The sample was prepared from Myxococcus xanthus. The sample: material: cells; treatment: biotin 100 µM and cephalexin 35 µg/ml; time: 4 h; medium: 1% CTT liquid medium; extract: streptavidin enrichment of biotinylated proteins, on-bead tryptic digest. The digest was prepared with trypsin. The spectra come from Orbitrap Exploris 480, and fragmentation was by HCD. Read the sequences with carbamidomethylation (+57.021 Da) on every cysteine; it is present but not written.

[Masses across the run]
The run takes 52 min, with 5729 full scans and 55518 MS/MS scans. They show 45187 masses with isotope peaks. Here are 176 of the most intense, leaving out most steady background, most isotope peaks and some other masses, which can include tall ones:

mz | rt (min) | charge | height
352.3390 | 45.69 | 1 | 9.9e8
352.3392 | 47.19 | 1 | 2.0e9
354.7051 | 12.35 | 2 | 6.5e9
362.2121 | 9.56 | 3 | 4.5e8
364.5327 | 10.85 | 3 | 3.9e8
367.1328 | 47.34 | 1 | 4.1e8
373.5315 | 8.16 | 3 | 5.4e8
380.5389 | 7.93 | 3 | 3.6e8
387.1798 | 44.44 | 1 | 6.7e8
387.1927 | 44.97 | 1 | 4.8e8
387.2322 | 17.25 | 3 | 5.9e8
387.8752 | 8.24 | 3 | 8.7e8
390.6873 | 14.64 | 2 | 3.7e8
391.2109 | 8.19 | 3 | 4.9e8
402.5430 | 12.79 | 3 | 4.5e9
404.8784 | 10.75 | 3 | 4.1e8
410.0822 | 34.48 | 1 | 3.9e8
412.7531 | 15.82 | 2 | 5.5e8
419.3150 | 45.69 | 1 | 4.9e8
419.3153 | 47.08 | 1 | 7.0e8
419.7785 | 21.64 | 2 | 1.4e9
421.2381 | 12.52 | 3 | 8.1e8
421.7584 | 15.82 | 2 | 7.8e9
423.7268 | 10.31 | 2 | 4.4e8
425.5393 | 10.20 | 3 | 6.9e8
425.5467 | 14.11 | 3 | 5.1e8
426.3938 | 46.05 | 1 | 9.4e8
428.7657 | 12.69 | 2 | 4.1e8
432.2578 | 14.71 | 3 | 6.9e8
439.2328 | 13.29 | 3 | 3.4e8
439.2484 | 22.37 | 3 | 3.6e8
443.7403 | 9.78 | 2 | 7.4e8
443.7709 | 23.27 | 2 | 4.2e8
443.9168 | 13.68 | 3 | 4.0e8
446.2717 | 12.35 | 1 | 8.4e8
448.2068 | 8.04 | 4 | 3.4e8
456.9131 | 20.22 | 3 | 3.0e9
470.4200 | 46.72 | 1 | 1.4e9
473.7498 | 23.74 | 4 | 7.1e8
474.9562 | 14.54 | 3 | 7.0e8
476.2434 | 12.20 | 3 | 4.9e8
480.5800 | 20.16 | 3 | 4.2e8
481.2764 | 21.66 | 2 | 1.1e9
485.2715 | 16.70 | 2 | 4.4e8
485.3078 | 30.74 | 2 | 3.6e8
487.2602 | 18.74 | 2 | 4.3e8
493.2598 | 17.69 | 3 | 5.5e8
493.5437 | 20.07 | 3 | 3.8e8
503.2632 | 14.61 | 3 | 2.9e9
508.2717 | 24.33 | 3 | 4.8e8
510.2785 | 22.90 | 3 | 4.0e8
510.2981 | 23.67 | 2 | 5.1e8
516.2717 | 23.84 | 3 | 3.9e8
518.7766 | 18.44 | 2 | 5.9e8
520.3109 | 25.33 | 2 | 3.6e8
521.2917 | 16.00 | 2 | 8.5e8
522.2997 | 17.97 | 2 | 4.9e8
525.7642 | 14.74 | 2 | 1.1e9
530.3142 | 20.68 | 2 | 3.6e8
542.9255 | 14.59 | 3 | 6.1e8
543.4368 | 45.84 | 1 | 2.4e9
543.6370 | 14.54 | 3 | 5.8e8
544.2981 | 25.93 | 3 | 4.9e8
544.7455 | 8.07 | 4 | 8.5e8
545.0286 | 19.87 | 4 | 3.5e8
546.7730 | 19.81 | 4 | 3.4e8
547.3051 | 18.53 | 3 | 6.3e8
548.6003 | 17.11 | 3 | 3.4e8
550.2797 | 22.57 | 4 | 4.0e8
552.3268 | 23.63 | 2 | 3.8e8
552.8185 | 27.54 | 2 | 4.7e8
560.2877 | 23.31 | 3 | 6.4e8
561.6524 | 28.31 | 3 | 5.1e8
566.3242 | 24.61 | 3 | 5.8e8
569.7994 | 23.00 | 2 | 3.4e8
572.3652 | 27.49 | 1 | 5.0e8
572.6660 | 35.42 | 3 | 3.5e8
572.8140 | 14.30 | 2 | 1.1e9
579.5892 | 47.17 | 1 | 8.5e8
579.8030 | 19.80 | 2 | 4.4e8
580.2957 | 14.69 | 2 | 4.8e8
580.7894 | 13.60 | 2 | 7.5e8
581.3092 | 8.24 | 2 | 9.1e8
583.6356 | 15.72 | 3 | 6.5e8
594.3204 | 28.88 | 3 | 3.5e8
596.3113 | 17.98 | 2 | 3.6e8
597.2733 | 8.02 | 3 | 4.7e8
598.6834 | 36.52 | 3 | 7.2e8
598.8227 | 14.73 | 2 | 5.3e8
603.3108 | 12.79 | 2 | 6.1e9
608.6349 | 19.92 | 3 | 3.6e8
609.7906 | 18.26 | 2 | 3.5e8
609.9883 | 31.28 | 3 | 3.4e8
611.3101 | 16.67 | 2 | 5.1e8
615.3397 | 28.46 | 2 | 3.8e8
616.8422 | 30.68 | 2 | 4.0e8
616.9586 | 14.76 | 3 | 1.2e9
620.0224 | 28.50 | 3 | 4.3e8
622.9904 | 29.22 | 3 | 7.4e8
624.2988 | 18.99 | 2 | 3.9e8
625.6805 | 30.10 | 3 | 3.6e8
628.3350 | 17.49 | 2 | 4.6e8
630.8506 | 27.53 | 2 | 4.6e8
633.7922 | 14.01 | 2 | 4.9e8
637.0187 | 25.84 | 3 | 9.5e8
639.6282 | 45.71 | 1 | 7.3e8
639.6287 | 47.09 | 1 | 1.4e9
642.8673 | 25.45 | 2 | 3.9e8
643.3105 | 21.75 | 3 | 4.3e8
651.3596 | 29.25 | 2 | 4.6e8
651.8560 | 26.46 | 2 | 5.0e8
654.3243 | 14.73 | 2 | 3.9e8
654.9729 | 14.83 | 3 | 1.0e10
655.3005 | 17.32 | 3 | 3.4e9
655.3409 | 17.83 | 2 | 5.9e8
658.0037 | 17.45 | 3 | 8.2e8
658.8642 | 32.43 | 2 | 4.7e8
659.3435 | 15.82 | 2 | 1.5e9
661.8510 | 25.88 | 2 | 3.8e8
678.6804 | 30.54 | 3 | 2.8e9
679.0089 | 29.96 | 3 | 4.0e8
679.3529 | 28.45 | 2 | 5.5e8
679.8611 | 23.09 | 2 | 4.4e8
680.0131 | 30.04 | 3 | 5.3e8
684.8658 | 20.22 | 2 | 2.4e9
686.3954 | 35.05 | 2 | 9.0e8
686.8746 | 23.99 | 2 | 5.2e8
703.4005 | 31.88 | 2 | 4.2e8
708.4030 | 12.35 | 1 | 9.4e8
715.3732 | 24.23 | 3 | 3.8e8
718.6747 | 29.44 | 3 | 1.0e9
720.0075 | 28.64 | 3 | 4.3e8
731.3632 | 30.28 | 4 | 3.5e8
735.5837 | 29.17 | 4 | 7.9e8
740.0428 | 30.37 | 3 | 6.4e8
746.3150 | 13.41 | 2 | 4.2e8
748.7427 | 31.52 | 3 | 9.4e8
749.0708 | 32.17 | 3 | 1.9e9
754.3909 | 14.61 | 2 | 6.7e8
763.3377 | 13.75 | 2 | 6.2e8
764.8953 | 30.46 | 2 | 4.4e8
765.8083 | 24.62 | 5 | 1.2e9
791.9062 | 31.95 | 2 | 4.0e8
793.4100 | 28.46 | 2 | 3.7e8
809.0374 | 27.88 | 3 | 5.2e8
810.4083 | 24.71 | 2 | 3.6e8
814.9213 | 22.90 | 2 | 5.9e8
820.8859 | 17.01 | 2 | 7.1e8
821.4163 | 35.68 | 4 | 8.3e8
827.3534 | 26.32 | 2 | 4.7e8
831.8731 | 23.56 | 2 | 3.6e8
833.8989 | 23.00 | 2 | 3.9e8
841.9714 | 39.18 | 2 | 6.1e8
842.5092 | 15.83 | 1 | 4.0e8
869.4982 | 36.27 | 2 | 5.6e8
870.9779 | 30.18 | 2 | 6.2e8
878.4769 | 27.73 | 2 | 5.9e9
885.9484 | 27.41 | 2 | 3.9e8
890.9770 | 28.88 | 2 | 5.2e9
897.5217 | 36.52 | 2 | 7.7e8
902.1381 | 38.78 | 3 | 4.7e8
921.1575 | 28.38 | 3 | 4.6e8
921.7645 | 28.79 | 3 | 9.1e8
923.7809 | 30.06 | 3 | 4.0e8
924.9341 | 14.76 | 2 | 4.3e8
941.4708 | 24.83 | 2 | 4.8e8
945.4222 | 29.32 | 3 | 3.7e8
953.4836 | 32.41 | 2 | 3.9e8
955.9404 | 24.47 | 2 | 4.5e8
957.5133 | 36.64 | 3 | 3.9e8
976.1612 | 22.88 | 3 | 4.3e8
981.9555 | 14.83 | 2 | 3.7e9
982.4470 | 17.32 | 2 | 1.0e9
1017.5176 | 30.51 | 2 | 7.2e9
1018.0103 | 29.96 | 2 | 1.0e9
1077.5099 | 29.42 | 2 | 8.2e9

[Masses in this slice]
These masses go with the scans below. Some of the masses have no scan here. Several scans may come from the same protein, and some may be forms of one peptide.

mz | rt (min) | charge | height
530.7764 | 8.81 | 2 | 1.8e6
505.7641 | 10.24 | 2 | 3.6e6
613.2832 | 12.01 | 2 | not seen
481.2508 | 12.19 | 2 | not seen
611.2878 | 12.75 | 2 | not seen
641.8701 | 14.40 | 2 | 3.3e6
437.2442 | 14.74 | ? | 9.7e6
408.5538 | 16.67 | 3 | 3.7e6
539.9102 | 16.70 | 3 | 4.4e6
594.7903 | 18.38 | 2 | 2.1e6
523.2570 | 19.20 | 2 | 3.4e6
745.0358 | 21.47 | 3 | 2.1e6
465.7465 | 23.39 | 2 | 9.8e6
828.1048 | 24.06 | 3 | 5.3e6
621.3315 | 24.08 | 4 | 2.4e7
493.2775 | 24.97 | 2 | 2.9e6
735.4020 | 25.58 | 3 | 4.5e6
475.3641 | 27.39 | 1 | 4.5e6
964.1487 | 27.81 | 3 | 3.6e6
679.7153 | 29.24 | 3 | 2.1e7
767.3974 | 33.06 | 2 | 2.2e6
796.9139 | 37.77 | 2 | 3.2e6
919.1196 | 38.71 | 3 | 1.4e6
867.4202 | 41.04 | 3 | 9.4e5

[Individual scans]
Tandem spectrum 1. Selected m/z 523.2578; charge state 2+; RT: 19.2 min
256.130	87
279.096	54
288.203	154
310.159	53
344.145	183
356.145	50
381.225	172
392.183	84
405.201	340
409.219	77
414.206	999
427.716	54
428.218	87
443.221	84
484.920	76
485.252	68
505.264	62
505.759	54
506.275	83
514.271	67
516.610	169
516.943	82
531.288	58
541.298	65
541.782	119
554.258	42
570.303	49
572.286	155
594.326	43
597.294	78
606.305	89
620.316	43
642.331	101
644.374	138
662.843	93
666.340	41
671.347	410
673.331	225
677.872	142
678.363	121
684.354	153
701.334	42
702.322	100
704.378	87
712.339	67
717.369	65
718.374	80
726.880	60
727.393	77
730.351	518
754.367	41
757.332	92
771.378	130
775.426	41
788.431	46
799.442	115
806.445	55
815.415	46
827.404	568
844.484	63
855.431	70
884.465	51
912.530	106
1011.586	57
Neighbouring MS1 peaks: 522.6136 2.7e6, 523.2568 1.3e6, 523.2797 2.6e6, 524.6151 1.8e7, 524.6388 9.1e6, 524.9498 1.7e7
Likeliest peptide: FAPGTYSFR (prob. 0.99)
From: Ig-like domain-containing protein (Q84FF3)
Annotation: 409.219 -> y3 | 572.286 -> y4 | 673.331 -> y5 | 730.351 -> y6 | 827.404 -> y7 | 414.206 -> y7²⁺ | 712.339 -> y6-H2O | 405.201 -> y7-H2O²⁺ | 256.130 -> PGT internal
Looks chimeric with: KLSPEEIENFPHK (3+), giving 381.225 -> y3 | 642.331 -> y5 | 684.354 -> b6 | 771.378 -> y6 | 884.465 -> y7

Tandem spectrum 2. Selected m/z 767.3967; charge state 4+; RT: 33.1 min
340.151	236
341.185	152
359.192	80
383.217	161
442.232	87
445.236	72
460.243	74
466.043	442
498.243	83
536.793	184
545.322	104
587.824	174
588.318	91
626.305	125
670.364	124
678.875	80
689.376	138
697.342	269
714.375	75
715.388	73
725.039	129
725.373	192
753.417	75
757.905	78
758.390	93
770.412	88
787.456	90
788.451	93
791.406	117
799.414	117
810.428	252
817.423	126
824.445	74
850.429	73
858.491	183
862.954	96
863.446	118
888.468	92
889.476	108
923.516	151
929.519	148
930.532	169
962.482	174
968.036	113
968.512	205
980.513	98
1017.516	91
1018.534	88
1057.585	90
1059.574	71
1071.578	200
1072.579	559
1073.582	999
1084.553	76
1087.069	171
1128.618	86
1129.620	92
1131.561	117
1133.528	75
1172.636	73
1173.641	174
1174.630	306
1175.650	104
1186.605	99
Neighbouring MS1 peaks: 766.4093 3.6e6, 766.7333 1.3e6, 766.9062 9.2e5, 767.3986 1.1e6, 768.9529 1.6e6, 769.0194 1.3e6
Likeliest peptide: no confident match

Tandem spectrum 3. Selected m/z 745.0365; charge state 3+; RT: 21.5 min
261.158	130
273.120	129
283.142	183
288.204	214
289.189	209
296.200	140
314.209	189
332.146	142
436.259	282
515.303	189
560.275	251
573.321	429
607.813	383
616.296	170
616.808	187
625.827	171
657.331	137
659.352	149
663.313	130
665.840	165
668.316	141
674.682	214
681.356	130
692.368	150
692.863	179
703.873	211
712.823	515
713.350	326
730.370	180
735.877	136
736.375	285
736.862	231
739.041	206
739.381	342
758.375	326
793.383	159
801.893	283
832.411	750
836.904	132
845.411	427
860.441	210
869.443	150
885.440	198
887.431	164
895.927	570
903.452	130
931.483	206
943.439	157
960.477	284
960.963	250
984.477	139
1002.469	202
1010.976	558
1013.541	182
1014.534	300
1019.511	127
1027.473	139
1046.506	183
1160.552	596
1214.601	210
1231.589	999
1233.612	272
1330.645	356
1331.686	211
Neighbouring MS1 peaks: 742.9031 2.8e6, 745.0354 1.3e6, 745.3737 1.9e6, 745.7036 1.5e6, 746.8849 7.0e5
Likeliest peptide: VLTETSSGGAVANDVCVHFAAK (prob. 0.99)
From: Aldehyde dehydrogenase (MXAN_6986, Q1CWX3)
Annotation: 289.189 -> y3 | 436.259 -> y4 | 573.321 -> y5 | 931.483 -> y8 | 1046.506 -> y9 | 1160.552 -> y10 | 1231.589 -> y11 | 616.296 -> y11²⁺ | 1330.645 -> y12 | 665.840 -> y12²⁺ | 758.375 -> y15²⁺ | 801.893 -> y16²⁺ | 845.411 -> y17²⁺ | 895.927 -> y18²⁺ | 1010.976 -> y20²⁺ | 314.209 -> b3 | 832.411 -> b9 | 903.452 -> b10 | 657.331 -> y12-NH3²⁺ | 793.383 -> y16-NH3²⁺ | 836.904 -> y17-NH3²⁺ | 887.431 -> y18-NH3²⁺ | 1002.469 -> y20-NH3²⁺ | 296.200 -> b3-H2O | 885.440 -> b10-H2O | 739.041 -> precursor-H2O³⁺ | 273.120 -> SGGA internal | 332.146 -> TET internal | 739.381 -> precursor-H2O³⁺ M+1

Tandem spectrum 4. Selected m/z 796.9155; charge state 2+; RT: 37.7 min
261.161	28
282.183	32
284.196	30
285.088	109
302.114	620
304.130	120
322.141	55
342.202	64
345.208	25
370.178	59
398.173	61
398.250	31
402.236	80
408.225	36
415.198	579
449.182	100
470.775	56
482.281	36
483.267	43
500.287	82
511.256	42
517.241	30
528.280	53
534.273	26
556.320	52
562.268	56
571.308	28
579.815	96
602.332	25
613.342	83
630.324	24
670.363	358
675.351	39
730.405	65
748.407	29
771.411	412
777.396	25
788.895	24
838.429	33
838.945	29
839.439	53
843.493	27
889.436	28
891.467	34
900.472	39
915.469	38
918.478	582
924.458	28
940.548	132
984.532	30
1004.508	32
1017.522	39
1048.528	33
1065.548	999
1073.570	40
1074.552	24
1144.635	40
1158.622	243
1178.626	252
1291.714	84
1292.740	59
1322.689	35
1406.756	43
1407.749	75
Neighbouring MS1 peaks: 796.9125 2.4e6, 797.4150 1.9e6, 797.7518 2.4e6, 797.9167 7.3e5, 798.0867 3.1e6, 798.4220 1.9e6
Likeliest peptide: WDLIFFTGGPQVGR (prob. 0.99)
From: Aldehyde dehydrogenase (MXAN_6986, Q1CWX3)
Annotation: 556.320 -> y5 | 613.342 -> y6 | 670.363 -> y7 | 771.411 -> y8 | 918.478 -> y9 | 1065.548 -> y10 | 1178.626 -> y11 | 1291.714 -> y12 | 302.114 -> b2 | 415.198 -> b3 | 528.280 -> b4 | 675.351 -> b5 | 900.472 -> y9-H2O | 1048.528 -> y10-NH3 | 500.287 -> a4 | 261.161 -> IF internal | 342.202 -> DLI internal | 408.225 -> IFF internal

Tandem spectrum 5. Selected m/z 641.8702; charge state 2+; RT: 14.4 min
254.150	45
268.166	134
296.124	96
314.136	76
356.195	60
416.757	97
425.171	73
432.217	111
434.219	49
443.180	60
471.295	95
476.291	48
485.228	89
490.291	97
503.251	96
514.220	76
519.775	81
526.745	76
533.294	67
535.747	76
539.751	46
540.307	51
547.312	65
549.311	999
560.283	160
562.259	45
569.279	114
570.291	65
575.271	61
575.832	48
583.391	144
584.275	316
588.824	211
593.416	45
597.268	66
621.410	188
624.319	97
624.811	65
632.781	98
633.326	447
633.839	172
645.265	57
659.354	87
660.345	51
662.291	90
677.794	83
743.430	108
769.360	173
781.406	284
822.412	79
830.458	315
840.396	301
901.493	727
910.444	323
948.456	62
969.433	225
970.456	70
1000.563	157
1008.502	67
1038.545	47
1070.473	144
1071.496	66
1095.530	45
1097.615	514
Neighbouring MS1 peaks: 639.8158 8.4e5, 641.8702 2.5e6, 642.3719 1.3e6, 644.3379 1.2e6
Likeliest peptide: GKPVASCPVLVR (prob. 0.99)
From: DUF2169 domain-containing protein (MXAN_2096, Q1DAJ9)
Annotation: 583.391 -> y5 | 743.430 -> y6 | 830.458 -> y7 | 901.493 -> y8 | 1000.563 -> y9 | 1097.615 -> y10 | 549.311 -> y10²⁺ | 268.166 -> PVA internal

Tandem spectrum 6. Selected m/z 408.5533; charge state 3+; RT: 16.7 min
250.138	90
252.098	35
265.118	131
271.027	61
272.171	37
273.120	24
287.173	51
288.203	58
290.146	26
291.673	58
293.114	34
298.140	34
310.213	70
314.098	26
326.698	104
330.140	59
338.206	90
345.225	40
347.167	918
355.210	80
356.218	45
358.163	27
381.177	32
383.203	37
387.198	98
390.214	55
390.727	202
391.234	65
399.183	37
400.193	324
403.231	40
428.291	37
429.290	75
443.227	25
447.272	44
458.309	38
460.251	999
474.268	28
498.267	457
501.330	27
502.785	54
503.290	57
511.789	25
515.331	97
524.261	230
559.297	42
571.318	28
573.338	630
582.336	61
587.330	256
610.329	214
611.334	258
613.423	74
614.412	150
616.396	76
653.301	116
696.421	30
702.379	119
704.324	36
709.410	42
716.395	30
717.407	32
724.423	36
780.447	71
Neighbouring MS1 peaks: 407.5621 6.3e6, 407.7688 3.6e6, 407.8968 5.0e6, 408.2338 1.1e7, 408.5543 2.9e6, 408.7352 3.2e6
Likeliest peptide: SNEIAGHLNLR (prob. 0.90)
From: Acyl carier protein (ACP) (taE, Q9XB04)
Annotation: 288.203 -> y2 | 515.331 -> y4 | 326.698 -> y5²⁺ | 709.410 -> y6 | 355.210 -> y6²⁺ | 780.447 -> y7 | 390.727 -> y7²⁺ | 447.272 -> y8²⁺ | 511.789 -> y9²⁺ | 502.785 -> y9-H2O²⁺ | 314.098 -> b3-NH3 | 503.290 -> y9-H2O²⁺ M+1

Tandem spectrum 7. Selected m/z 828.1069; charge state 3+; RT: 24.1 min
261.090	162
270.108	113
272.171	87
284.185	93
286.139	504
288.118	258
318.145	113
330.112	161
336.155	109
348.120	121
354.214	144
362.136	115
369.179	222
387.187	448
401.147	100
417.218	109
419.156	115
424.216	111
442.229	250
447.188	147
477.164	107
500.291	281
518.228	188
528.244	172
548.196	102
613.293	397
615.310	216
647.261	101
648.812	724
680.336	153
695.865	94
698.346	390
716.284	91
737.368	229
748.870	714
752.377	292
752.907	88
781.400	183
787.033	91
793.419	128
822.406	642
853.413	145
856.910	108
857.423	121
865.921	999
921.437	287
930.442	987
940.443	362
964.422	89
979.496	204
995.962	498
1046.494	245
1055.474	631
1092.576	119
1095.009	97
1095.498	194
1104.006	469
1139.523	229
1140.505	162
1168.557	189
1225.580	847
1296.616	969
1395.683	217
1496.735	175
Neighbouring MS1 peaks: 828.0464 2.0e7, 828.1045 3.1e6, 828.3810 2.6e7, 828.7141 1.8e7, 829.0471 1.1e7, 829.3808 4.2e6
Likeliest peptide: AASEAHLLKPGTDVLLEGEAHAPR (prob. 0.90)
From: DUF2169 domain-containing protein (MXAN_2096, Q1DAJ9)
Annotation: 272.171 -> y2 | 737.368 -> y7 | 979.496 -> y9 | 1092.576 -> y10 | 781.400 -> y15²⁺ | 680.336 -> b7 | 793.419 -> b8 | 695.865 -> b14²⁺

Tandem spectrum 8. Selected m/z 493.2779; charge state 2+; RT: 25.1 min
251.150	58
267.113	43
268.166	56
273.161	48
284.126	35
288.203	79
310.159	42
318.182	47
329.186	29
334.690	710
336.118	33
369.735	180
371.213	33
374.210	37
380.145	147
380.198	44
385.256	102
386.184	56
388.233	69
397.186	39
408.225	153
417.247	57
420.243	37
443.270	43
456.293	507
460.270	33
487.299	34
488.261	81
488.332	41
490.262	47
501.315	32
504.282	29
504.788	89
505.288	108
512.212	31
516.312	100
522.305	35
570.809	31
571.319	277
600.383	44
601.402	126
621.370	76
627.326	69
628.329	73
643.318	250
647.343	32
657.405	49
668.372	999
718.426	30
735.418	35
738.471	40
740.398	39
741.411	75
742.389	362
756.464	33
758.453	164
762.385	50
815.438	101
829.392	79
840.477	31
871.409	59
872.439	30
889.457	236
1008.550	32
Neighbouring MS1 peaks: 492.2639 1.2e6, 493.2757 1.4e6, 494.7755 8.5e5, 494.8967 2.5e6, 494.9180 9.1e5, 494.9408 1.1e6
Likeliest peptide: GLFPDAPLR (prob. 0.99)
From: Bifunctional protein GlmU (glmU, Q1DCI1)
Annotation: 288.203 -> y2 | 385.256 -> y3 | 456.293 -> y4 | 571.319 -> y5 | 668.372 -> y6 | 334.690 -> y6²⁺ | 815.438 -> y7 | 408.225 -> y7²⁺ | 318.182 -> b3 | 284.126 -> PDA internal

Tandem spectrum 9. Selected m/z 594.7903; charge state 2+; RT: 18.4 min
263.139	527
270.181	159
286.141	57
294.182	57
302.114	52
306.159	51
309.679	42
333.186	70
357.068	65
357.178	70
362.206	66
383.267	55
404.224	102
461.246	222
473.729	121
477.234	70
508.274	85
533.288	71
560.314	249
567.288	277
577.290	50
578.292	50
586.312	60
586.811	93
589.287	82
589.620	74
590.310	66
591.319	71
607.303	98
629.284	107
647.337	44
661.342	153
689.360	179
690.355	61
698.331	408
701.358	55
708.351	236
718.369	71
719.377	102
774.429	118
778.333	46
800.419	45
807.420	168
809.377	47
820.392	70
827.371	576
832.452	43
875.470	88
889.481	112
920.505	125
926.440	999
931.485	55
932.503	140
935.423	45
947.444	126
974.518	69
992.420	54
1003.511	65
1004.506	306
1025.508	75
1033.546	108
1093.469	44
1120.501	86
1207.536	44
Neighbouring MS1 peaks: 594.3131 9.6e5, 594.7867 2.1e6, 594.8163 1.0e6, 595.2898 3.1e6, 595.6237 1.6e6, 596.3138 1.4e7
Likeliest peptide: YVVEMYASAR (prob. 0.99)
From: Ig-like domain-containing protein (Q84FF3)
Annotation: 333.186 -> y3 | 404.224 -> y4 | 567.288 -> y5 | 698.331 -> y6 | 827.371 -> y7 | 926.440 -> y8 | 1025.508 -> y9 | 263.139 -> b2 | 362.206 -> b3
Looks chimeric with: ALDGLQLSGGEK (2+), giving 357.178 -> b4 | 590.310 -> y6 | 718.369 -> y7 | 1003.511 -> y10

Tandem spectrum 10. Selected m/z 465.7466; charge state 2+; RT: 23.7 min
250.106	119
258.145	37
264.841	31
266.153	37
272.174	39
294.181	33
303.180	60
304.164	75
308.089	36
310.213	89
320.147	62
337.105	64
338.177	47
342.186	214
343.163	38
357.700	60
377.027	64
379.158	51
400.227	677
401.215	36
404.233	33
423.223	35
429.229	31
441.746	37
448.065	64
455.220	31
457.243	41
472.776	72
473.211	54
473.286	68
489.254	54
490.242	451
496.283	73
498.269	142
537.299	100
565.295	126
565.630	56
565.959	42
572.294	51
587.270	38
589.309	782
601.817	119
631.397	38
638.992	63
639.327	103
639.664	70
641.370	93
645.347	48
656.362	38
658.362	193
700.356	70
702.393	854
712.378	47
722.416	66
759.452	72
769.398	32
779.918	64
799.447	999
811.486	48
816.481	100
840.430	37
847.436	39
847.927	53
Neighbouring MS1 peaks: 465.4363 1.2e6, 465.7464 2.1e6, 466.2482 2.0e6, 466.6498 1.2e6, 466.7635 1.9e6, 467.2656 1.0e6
Likeliest peptide: MPLVWER (prob. 0.99)
From: DUF2169 domain-containing protein (MXAN_2096, Q1DAJ9)
Annotation: 304.164 -> y2 | 490.242 -> y3 | 589.309 -> y4 | 702.393 -> y5 | 799.447 -> y6 | 400.227 -> y6²⁺ | 342.186 -> b3 | 473.211 -> y3-NH3 | 310.213 -> PLV internal

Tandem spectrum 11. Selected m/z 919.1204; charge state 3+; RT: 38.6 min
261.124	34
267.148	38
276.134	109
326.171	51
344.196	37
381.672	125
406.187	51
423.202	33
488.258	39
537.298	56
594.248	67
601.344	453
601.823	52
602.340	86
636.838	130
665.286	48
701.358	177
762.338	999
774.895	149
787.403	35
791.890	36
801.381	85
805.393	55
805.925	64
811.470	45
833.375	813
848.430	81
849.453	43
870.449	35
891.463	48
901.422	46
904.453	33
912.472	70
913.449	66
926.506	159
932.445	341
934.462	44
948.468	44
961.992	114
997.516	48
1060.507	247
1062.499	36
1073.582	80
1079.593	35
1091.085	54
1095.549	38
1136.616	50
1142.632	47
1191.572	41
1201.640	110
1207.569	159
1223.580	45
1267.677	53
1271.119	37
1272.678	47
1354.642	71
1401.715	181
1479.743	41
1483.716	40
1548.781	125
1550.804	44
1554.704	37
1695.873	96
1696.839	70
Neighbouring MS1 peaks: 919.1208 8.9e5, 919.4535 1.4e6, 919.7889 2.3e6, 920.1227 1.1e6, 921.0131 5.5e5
Likeliest peptide: RAPYLPLDFQAEFFQVAPAGMCAR (prob. 0.99)
From: DUF2169 domain-containing protein (MXAN_2096, Q1DAJ9)
Annotation: 406.187 -> y3 | 594.248 -> y5 | 665.286 -> y6 | 762.338 -> y7 | 381.672 -> y7²⁺ | 833.375 -> y8 | 932.445 -> y9 | 1060.507 -> y10 | 1207.569 -> y11 | 1354.642 -> y12 | 1554.704 -> y14 | 488.258 -> b4 | 601.344 -> b5 | 811.470 -> b7 | 926.506 -> b8 | 1073.582 -> b9 | 537.298 -> b9²⁺ | 1201.640 -> b10 | 1272.678 -> b11 | 636.838 -> b11²⁺ | 1401.715 -> b12 | 701.358 -> b12²⁺ | 1548.781 -> b13 | 774.895 -> b13²⁺ | 1695.873 -> b14 | 848.430 -> b14²⁺ | 912.472 -> b15²⁺ | 961.992 -> b16²⁺ | 997.516 -> b17²⁺ | 913.449 -> precursor-NH3³⁺ | 261.124 -> PY internal | 276.134 -> FQ internal | 326.171 -> PLD internal | 423.202 -> FFQ internal

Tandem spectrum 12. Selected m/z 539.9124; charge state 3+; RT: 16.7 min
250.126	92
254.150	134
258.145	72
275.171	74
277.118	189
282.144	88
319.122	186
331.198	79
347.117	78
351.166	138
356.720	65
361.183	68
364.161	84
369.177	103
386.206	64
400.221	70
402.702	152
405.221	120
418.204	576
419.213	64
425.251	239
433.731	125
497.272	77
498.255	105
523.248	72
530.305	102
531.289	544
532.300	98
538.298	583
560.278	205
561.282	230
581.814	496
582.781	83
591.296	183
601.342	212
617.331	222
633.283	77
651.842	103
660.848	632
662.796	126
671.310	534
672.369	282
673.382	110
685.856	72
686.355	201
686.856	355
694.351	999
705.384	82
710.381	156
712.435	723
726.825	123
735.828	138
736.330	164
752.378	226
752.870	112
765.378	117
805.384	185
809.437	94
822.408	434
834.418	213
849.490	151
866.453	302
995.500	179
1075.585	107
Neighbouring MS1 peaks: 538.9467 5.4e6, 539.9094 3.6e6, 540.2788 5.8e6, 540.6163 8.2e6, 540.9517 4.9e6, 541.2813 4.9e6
Likeliest peptide: FECWEGHAANQIR (prob. 0.99)
From: Ig-like domain-containing protein (Q84FF3)
Annotation: 530.305 -> y4 | 601.342 -> y5 | 672.369 -> y6 | 809.437 -> y7 | 405.221 -> y7²⁺ | 866.453 -> y8 | 433.731 -> y8²⁺ | 995.500 -> y9 | 498.255 -> y9²⁺ | 591.296 -> y10²⁺ | 671.310 -> y11²⁺ | 735.828 -> y12²⁺ | 277.118 -> b2 | 582.781 -> y10-NH3²⁺ | 662.796 -> y11-NH3²⁺ | 726.825 -> y12-H2O²⁺ | 736.330 -> y12²⁺ M+1
Looks chimeric with: GSLQYLGEGR (2+), giving 258.145 -> b3 | 361.183 -> y3 | 386.206 -> b4 | 418.204 -> y4 | 531.289 -> y5 | 694.351 -> y6 | 822.408 -> y7

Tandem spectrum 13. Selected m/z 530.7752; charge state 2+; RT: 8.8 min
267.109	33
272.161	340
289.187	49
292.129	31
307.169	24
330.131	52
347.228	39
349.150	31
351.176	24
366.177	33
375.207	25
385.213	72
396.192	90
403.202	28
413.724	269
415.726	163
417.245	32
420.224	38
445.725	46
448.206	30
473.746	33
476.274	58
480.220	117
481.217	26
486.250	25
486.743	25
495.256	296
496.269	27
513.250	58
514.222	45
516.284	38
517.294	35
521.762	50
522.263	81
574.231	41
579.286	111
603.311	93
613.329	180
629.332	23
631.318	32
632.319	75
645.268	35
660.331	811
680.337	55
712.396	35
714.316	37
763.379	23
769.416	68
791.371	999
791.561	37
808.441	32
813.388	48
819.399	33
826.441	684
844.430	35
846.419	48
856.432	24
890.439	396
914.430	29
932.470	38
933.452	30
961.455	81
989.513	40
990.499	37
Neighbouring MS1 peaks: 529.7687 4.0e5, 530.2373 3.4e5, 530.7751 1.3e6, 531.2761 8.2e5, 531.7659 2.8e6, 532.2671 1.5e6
Likeliest peptide: AYGGVHEVTK (prob. 0.99)
From: DUF2169 domain-containing protein (MXAN_2096, Q1DAJ9)
Annotation: 347.228 -> y3 | 476.274 -> y4 | 613.329 -> y5 | 307.169 -> y5²⁺ | 712.396 -> y6 | 769.416 -> y7 | 385.213 -> y7²⁺ | 826.441 -> y8 | 413.724 -> y8²⁺ | 989.513 -> y9 | 495.256 -> y9²⁺ | 292.129 -> b3 | 349.150 -> b4 | 714.316 -> b7 | 813.388 -> b8 | 914.430 -> b9 | 486.250 -> y9-H2O²⁺ | 486.743 -> y9-NH3²⁺ | 521.762 -> precursor-H2O²⁺ | 522.263 -> precursor-NH3²⁺ | 351.176 -> GGVH internal | 366.177 -> VHE internal
Looks chimeric with: TAVMGGEQAAK (2+), giving 272.161 -> b3 | 289.187 -> y3 | 403.202 -> b4 | 417.245 -> y4 | 603.311 -> y6 | 660.331 -> y7 | 791.371 -> y8 | 890.439 -> y9

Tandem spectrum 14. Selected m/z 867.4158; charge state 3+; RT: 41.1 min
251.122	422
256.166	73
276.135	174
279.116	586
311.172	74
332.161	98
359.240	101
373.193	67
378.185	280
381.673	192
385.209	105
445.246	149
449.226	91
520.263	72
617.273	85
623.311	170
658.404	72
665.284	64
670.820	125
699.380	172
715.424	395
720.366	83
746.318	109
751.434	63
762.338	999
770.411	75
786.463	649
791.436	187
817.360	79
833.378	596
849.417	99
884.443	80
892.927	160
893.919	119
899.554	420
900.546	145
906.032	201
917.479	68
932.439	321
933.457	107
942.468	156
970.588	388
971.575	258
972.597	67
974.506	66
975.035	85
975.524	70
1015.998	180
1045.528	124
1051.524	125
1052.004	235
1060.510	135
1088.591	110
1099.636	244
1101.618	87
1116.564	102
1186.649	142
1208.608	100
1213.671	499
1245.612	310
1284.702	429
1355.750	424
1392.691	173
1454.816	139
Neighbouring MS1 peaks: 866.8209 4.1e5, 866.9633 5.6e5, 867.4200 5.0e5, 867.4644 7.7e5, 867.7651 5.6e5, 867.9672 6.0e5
Likeliest peptide: APYLPLDFQAEFFQVAPAGMCAR as its M+1 isotope (prob. 0.80) / APYLPLDFQAEFFQ[Deamidated]VAPAGMCAR (prob. 0.10)
The extra dalton could be deamidation or an isotope peak.
From: DUF2169 domain-containing protein (MXAN_2096, Q1DAJ9)
Annotation (top candidate): 665.284 -> y6 | 762.338 -> y7 | 381.673 -> y7²⁺ | 833.378 -> y8 | 932.439 -> y9 | 1060.510 -> y10 | 332.161 -> b3 | 445.246 -> b4 | 770.411 -> b7 | 917.479 -> b8 | 1045.528 -> b9 | 1116.564 -> b10 | 1245.612 -> b11 | 1392.691 -> b12

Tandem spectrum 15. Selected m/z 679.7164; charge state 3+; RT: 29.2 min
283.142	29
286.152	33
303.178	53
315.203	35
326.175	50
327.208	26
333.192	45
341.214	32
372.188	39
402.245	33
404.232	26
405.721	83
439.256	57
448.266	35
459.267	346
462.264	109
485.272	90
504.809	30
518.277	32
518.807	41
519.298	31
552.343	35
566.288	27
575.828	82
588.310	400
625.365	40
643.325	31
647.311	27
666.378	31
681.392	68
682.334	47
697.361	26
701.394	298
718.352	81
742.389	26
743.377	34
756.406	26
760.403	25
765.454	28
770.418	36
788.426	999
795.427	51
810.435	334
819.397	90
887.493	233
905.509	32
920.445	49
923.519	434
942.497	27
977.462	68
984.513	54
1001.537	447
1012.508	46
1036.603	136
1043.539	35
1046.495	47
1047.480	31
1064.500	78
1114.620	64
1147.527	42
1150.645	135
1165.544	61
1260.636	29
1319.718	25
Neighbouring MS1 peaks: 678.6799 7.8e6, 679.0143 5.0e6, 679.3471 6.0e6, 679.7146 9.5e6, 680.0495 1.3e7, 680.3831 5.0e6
Likeliest peptide: LKGGEPVELINVSLEGVQR (prob. 0.99)
From: DUF2169 domain-containing protein (MXAN_2096, Q1DAJ9)
Annotation: 303.178 -> y2 | 402.245 -> y3 | 459.267 -> y4 | 588.310 -> y5 | 701.394 -> y6 | 788.426 -> y7 | 887.493 -> y8 | 1001.537 -> y9 | 1114.620 -> y10 | 485.272 -> b5 | 681.392 -> b7 | 810.435 -> b8 | 405.721 -> b8²⁺ | 923.519 -> b9 | 462.264 -> b9²⁺ | 1036.603 -> b10 | 518.807 -> b10²⁺ | 1150.645 -> b11 | 575.828 -> b11²⁺ | 625.365 -> b12²⁺ | 286.152 -> y2-NH3 | 770.418 -> y7-H2O | 984.513 -> y9-NH3 | 905.509 -> b9-H2O | 1319.718 -> b13-NH3 | 372.188 -> KGGE internal | 439.256 -> PVEL internal | 552.343 -> PVELI internal | 666.378 -> PVELIN internal
Looks chimeric with: INTQWLLTSGTTEANAWK (3+), giving 333.192 -> y2 | 404.232 -> y3 | 718.352 -> y6 | 756.406 -> b6 | 819.397 -> y7 | 920.445 -> y8 | 977.462 -> y9 | 1064.500 -> y10 | 1165.544 -> y11

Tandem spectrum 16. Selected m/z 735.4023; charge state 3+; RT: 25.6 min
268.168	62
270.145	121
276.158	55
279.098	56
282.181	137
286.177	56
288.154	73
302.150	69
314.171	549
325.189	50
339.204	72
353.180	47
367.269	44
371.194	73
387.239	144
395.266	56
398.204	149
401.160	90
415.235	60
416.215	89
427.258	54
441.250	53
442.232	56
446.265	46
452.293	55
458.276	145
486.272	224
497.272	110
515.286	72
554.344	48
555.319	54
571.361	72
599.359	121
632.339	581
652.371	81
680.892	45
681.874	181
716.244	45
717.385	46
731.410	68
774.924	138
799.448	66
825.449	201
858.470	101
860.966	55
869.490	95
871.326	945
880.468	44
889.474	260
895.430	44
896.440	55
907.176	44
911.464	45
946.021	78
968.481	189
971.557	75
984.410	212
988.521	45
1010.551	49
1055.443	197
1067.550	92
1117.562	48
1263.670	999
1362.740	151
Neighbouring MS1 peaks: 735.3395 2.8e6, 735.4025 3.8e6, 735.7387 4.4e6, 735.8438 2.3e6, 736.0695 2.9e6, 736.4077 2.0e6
Likeliest peptide: ALELGATSVVPVVGHQAEAVEK (prob. 0.99)
From: Bifunctional protein GlmU (glmU, Q1DCI1)
Annotation: 276.158 -> y2 | 446.265 -> y4 | 288.154 -> y5²⁺ | 911.464 -> y8 | 968.481 -> y9 | 1067.550 -> y10 | 1263.670 -> y12 | 632.339 -> y12²⁺ | 1362.740 -> y13 | 681.874 -> y13²⁺ | 731.410 -> y14²⁺ | 774.924 -> y15²⁺ | 825.449 -> y16²⁺ | 860.966 -> y17²⁺ | 889.474 -> y18²⁺ | 946.021 -> y19²⁺ | 1010.551 -> y20²⁺ | 314.171 -> b3 | 427.258 -> b4 | 555.319 -> b6 | 880.468 -> y18-H2O²⁺ | 286.177 -> a3 | 371.194 -> ELGA internal | 395.266 -> VVPV internal
Looks chimeric with: FGPIAIPEEDGGMH (2+), giving 302.150 -> b3 | 401.160 -> y4 | 415.235 -> b4 | 486.272 -> b5 | 599.359 -> b6 | 871.326 -> y8 | 984.410 -> y9 | 1055.443 -> y10

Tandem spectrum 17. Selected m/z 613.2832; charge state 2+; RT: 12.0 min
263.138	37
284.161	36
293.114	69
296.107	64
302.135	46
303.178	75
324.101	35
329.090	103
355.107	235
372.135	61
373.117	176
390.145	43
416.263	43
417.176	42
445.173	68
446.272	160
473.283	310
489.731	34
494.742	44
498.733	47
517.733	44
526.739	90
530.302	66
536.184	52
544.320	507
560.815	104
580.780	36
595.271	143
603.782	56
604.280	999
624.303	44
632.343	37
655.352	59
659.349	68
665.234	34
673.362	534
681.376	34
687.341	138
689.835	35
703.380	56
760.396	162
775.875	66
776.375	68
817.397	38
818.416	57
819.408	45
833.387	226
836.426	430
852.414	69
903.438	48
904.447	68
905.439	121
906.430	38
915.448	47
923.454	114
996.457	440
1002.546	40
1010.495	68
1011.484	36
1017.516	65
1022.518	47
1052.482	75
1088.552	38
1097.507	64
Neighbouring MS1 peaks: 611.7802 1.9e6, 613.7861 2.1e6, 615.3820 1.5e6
Likeliest peptide: QTCYEAGLQR (prob. 0.99)
From: Ig-like domain-containing protein (Q84FF3)
Annotation: 303.178 -> y2 | 416.263 -> y3 | 473.283 -> y4 | 544.320 -> y5 | 673.362 -> y6 | 836.426 -> y7 | 996.457 -> y8 | 498.733 -> y8²⁺ | 1097.507 -> y9 | 390.145 -> b3 | 655.352 -> y6-H2O | 818.416 -> y7-H2O | 819.408 -> y7-NH3 | 489.731 -> y8-H2O²⁺ | 372.135 -> b3-H2O | 373.117 -> b3-NH3 | 536.184 -> b4-NH3 | 604.280 -> precursor-H2O²⁺ | 293.114 -> YE internal | 296.107 -> CY-CO internal | 324.101 -> CY internal

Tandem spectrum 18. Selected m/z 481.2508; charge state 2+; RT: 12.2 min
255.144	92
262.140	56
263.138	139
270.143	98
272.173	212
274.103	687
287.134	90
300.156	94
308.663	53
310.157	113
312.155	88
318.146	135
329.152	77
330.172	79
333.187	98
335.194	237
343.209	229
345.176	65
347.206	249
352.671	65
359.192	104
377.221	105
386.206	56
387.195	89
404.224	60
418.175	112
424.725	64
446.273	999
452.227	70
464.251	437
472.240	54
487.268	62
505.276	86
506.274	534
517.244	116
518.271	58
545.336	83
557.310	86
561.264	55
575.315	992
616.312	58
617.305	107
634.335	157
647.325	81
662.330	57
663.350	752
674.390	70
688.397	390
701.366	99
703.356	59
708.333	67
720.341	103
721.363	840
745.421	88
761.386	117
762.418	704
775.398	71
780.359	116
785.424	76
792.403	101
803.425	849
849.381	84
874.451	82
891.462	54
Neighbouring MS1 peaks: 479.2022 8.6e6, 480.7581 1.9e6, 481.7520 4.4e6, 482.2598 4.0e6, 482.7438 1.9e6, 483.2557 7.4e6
Likeliest peptide: SADLEVTAR (prob. 0.99)
From: Aldehyde dehydrogenase (MXAN_6986, Q1CWX3)
Annotation: 347.206 -> y3 | 446.273 -> y4 | 575.315 -> y5 | 688.397 -> y6 | 803.425 -> y7 | 874.451 -> y8 | 274.103 -> b3 | 330.172 -> y3-NH3 | 557.310 -> y5-H2O | 785.424 -> y7-H2O | 472.240 -> precursor-H2O²⁺
Looks chimeric with: AEVSAQMVK (2+), giving 300.156 -> b3 | 377.221 -> y3 | 505.276 -> y4 | 663.350 -> y6 | 762.418 -> y7 | 891.462 -> y8

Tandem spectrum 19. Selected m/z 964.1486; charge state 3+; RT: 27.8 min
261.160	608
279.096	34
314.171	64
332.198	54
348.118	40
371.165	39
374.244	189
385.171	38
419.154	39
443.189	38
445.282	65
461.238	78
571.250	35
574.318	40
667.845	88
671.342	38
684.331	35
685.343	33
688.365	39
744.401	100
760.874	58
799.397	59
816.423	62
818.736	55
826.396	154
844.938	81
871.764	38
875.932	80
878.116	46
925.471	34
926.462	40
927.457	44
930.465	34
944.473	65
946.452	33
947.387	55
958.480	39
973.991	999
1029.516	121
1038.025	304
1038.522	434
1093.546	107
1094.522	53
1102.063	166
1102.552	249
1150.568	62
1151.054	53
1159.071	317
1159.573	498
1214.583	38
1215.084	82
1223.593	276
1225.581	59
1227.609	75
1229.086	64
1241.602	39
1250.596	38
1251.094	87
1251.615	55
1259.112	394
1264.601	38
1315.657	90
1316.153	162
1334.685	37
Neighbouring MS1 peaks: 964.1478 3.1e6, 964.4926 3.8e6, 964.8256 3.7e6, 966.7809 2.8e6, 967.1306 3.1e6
Likeliest peptide: LFIAENQQPVVMADTFRGEPGQSSIR (prob. 0.90)
From: DUF2169 domain-containing protein (MXAN_2096, Q1DAJ9)
Annotation: 744.401 -> y7 | 930.465 -> y9 | 1334.685 -> y12 | 667.845 -> y12²⁺ | 760.874 -> y14²⁺ | 826.396 -> y15²⁺ | 875.932 -> y16²⁺ | 925.471 -> y17²⁺ | 973.991 -> y18²⁺ | 1038.025 -> y19²⁺ | 1102.063 -> y20²⁺ | 1159.071 -> y21²⁺ | 1223.593 -> y22²⁺ | 1259.112 -> y23²⁺ | 1315.657 -> y24²⁺ | 261.160 -> b2 | 374.244 -> b3 | 445.282 -> b4 | 574.318 -> b5 | 688.365 -> b6 | 816.423 -> b7 | 944.473 -> b8 | 1151.054 -> b21²⁺ | 1215.084 -> b22²⁺ | 1029.516 -> y19-NH3²⁺ | 1093.546 -> y20-NH3²⁺ | 1150.568 -> y21-NH3²⁺ | 1214.583 -> y22-H2O²⁺ | 1250.596 -> y23-NH3²⁺ | 671.342 -> b6-NH3 | 799.397 -> b7-NH3 | 926.462 -> b8-H2O | 927.457 -> b8-NH3 | 958.480 -> precursor-NH3³⁺ | 314.171 -> IAE internal | 332.198 -> FIA internal | 371.165 -> NQQ internal | 443.189 -> AENQ internal | 461.238 -> FIAE internal | 1038.522 -> y19²⁺ M+1 | 1159.573 -> y21²⁺ M+1 | 1251.094 -> y23-NH3²⁺ M+1 | 1316.153 -> y24²⁺ M+1

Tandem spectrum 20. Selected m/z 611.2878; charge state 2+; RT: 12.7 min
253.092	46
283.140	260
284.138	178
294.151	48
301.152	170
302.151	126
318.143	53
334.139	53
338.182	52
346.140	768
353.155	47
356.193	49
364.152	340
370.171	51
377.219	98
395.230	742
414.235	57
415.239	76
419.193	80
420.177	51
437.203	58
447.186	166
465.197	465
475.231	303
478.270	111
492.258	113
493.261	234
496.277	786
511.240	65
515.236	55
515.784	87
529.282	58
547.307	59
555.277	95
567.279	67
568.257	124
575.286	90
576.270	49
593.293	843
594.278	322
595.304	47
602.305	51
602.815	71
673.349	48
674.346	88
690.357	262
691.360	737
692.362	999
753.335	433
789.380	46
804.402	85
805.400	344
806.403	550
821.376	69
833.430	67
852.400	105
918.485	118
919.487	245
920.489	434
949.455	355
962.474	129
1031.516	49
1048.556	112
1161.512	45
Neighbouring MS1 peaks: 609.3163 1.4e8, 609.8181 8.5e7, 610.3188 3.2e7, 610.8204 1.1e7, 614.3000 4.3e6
Likeliest peptide: ASNPVGQGFCGK (prob. 0.90)
From: DUF2169 domain-containing protein (MXAN_2096, Q1DAJ9)
Annotation: 511.240 -> y4 | 568.257 -> y5 | 753.335 -> y7 | 852.400 -> y8 | 949.455 -> y9 | 475.231 -> y9²⁺ | 370.171 -> b4

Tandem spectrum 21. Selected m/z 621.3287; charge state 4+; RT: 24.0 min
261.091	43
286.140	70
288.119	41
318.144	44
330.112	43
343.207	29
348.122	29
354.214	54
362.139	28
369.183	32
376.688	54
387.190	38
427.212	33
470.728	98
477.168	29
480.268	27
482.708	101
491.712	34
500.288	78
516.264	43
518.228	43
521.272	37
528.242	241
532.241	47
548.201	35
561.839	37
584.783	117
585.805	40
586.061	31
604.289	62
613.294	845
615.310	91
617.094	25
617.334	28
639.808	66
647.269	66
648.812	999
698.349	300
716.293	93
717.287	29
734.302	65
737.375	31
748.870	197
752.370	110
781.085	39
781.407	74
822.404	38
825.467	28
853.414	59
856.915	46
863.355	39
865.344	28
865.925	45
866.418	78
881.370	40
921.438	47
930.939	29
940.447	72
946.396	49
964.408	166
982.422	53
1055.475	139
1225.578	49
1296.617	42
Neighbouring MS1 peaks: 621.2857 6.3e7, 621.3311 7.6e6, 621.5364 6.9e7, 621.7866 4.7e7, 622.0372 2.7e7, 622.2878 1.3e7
Likeliest peptide: AASEAHLLKPGTDVLLEGEAHAPR (prob. 0.60)
From: DUF2169 domain-containing protein (MXAN_2096, Q1DAJ9), if the peptide is right
Annotation: 343.207 -> y3 | 480.268 -> y4 | 737.375 -> y7 | 369.183 -> y7²⁺ | 866.418 -> y8 | 781.407 -> y15²⁺ | 521.272 -> y15³⁺

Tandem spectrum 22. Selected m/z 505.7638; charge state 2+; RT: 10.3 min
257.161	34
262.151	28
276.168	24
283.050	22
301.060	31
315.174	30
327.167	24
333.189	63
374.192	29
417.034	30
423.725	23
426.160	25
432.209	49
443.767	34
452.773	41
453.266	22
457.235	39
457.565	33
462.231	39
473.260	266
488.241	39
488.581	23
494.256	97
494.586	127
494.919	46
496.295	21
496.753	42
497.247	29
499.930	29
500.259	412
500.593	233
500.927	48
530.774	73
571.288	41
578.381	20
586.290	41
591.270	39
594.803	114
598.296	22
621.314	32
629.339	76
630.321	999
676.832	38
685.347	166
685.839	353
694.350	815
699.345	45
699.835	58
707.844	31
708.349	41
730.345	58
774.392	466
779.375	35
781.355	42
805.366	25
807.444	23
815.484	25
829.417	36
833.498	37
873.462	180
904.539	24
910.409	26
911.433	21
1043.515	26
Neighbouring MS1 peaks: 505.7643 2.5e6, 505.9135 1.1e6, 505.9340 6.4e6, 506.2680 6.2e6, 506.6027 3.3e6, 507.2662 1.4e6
Likeliest peptide: HVGK[Biotin]TSR (prob. 0.90)
From: Dps family protein (MXAN_1562, Q1DC09)
Annotation: 262.151 -> y2 | 774.392 -> y5 | 873.462 -> y6 | 630.321 -> b4-H2O | 496.753 -> precursor-H2O²⁺ | 497.247 -> precursor-NH3²⁺

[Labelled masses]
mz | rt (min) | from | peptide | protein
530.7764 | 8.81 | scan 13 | AYGGVHEVTK | DUF2169 domain-containing protein (Q1DAJ9)
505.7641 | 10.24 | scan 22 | HVGK[Biotin]TSR | Dps family protein (Q1DC09)
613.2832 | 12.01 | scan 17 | QTCYEAGLQR | Ig-like domain-containing protein (Q84FF3)
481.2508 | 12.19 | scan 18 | SADLEVTAR | Aldehyde dehydrogenase (Q1CWX3)
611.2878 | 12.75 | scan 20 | ASNPVGQGFCGK | DUF2169 domain-containing protein (Q1DAJ9)
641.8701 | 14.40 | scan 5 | GKPVASCPVLVR | DUF2169 domain-containing protein (Q1DAJ9)
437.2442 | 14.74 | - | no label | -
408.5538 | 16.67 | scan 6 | SNEIAGHLNLR | taE
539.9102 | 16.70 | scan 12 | FECWEGHAANQIR | Ig-like domain-containing protein (Q84FF3)
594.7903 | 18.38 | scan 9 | YVVEMYASAR | Ig-like domain-containing protein (Q84FF3)
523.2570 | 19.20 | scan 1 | FAPGTYSFR | Ig-like domain-containing protein (Q84FF3)
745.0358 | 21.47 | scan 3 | VLTETSSGGAVANDVCVHFAAK | Aldehyde dehydrogenase (Q1CWX3)
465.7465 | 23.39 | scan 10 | MPLVWER | DUF2169 domain-containing protein (Q1DAJ9)
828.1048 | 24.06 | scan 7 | AASEAHLLKPGTDVLLEGEAHAPR | DUF2169 domain-containing protein (Q1DAJ9)
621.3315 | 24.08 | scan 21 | AASEAHLLKPGTDVLLEGEAHAPR (uncertain) | DUF2169 domain-containing protein (Q1DAJ9), if the peptide is right
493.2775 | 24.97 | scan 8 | GLFPDAPLR | glmU
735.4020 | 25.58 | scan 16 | ALELGATSVVPVVGHQAEAVEK | glmU
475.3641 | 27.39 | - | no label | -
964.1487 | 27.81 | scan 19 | LFIAENQQPVVMADTFRGEPGQSSIR | DUF2169 domain-containing protein (Q1DAJ9)
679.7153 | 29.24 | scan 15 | LKGGEPVELINVSLEGVQR | DUF2169 domain-containing protein (Q1DAJ9)
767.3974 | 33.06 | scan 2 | no label | -
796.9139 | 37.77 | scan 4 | WDLIFFTGGPQVGR | Aldehyde dehydrogenase (Q1CWX3)
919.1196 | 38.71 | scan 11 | RAPYLPLDFQAEFFQVAPAGMCAR | DUF2169 domain-containing protein (Q1DAJ9)
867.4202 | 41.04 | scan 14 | APYLPLDFQAEFFQVAPAGMCAR as its M+1 isotope (uncertain) | DUF2169 domain-containing protein (Q1DAJ9)

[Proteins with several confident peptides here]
- Scans 1, 9, 12 and 17: 4 peptides of Ig-like domain-containing protein (Q84FF3). These scans cover residues 86-94, 171-183, 247-256 and 300-309 of its 344 residues.
- Scans 3, 4 and 18: 3 peptides of Aldehyde dehydrogenase (MXAN_6986, Q1CWX3). These scans cover residues 194-207, 235-243 and 390-411 of its 468 residues.
- Scans 5, 7, 10, 11, 13, 14, 15, 19 and 20: 9 peptides of DUF2169 domain-containing protein (MXAN_2096, Q1DAJ9). These scans cover residues 41-102, 136-152, 159-170, 228-251 and 254-272 of its 341 residues. Scan 21 may belong here too.
- Scans 8 and 16: 2 peptides of Bifunctional protein GlmU (glmU, Q1DCI1). These scans cover residues 41-62 and 66-74 of its 466 residues.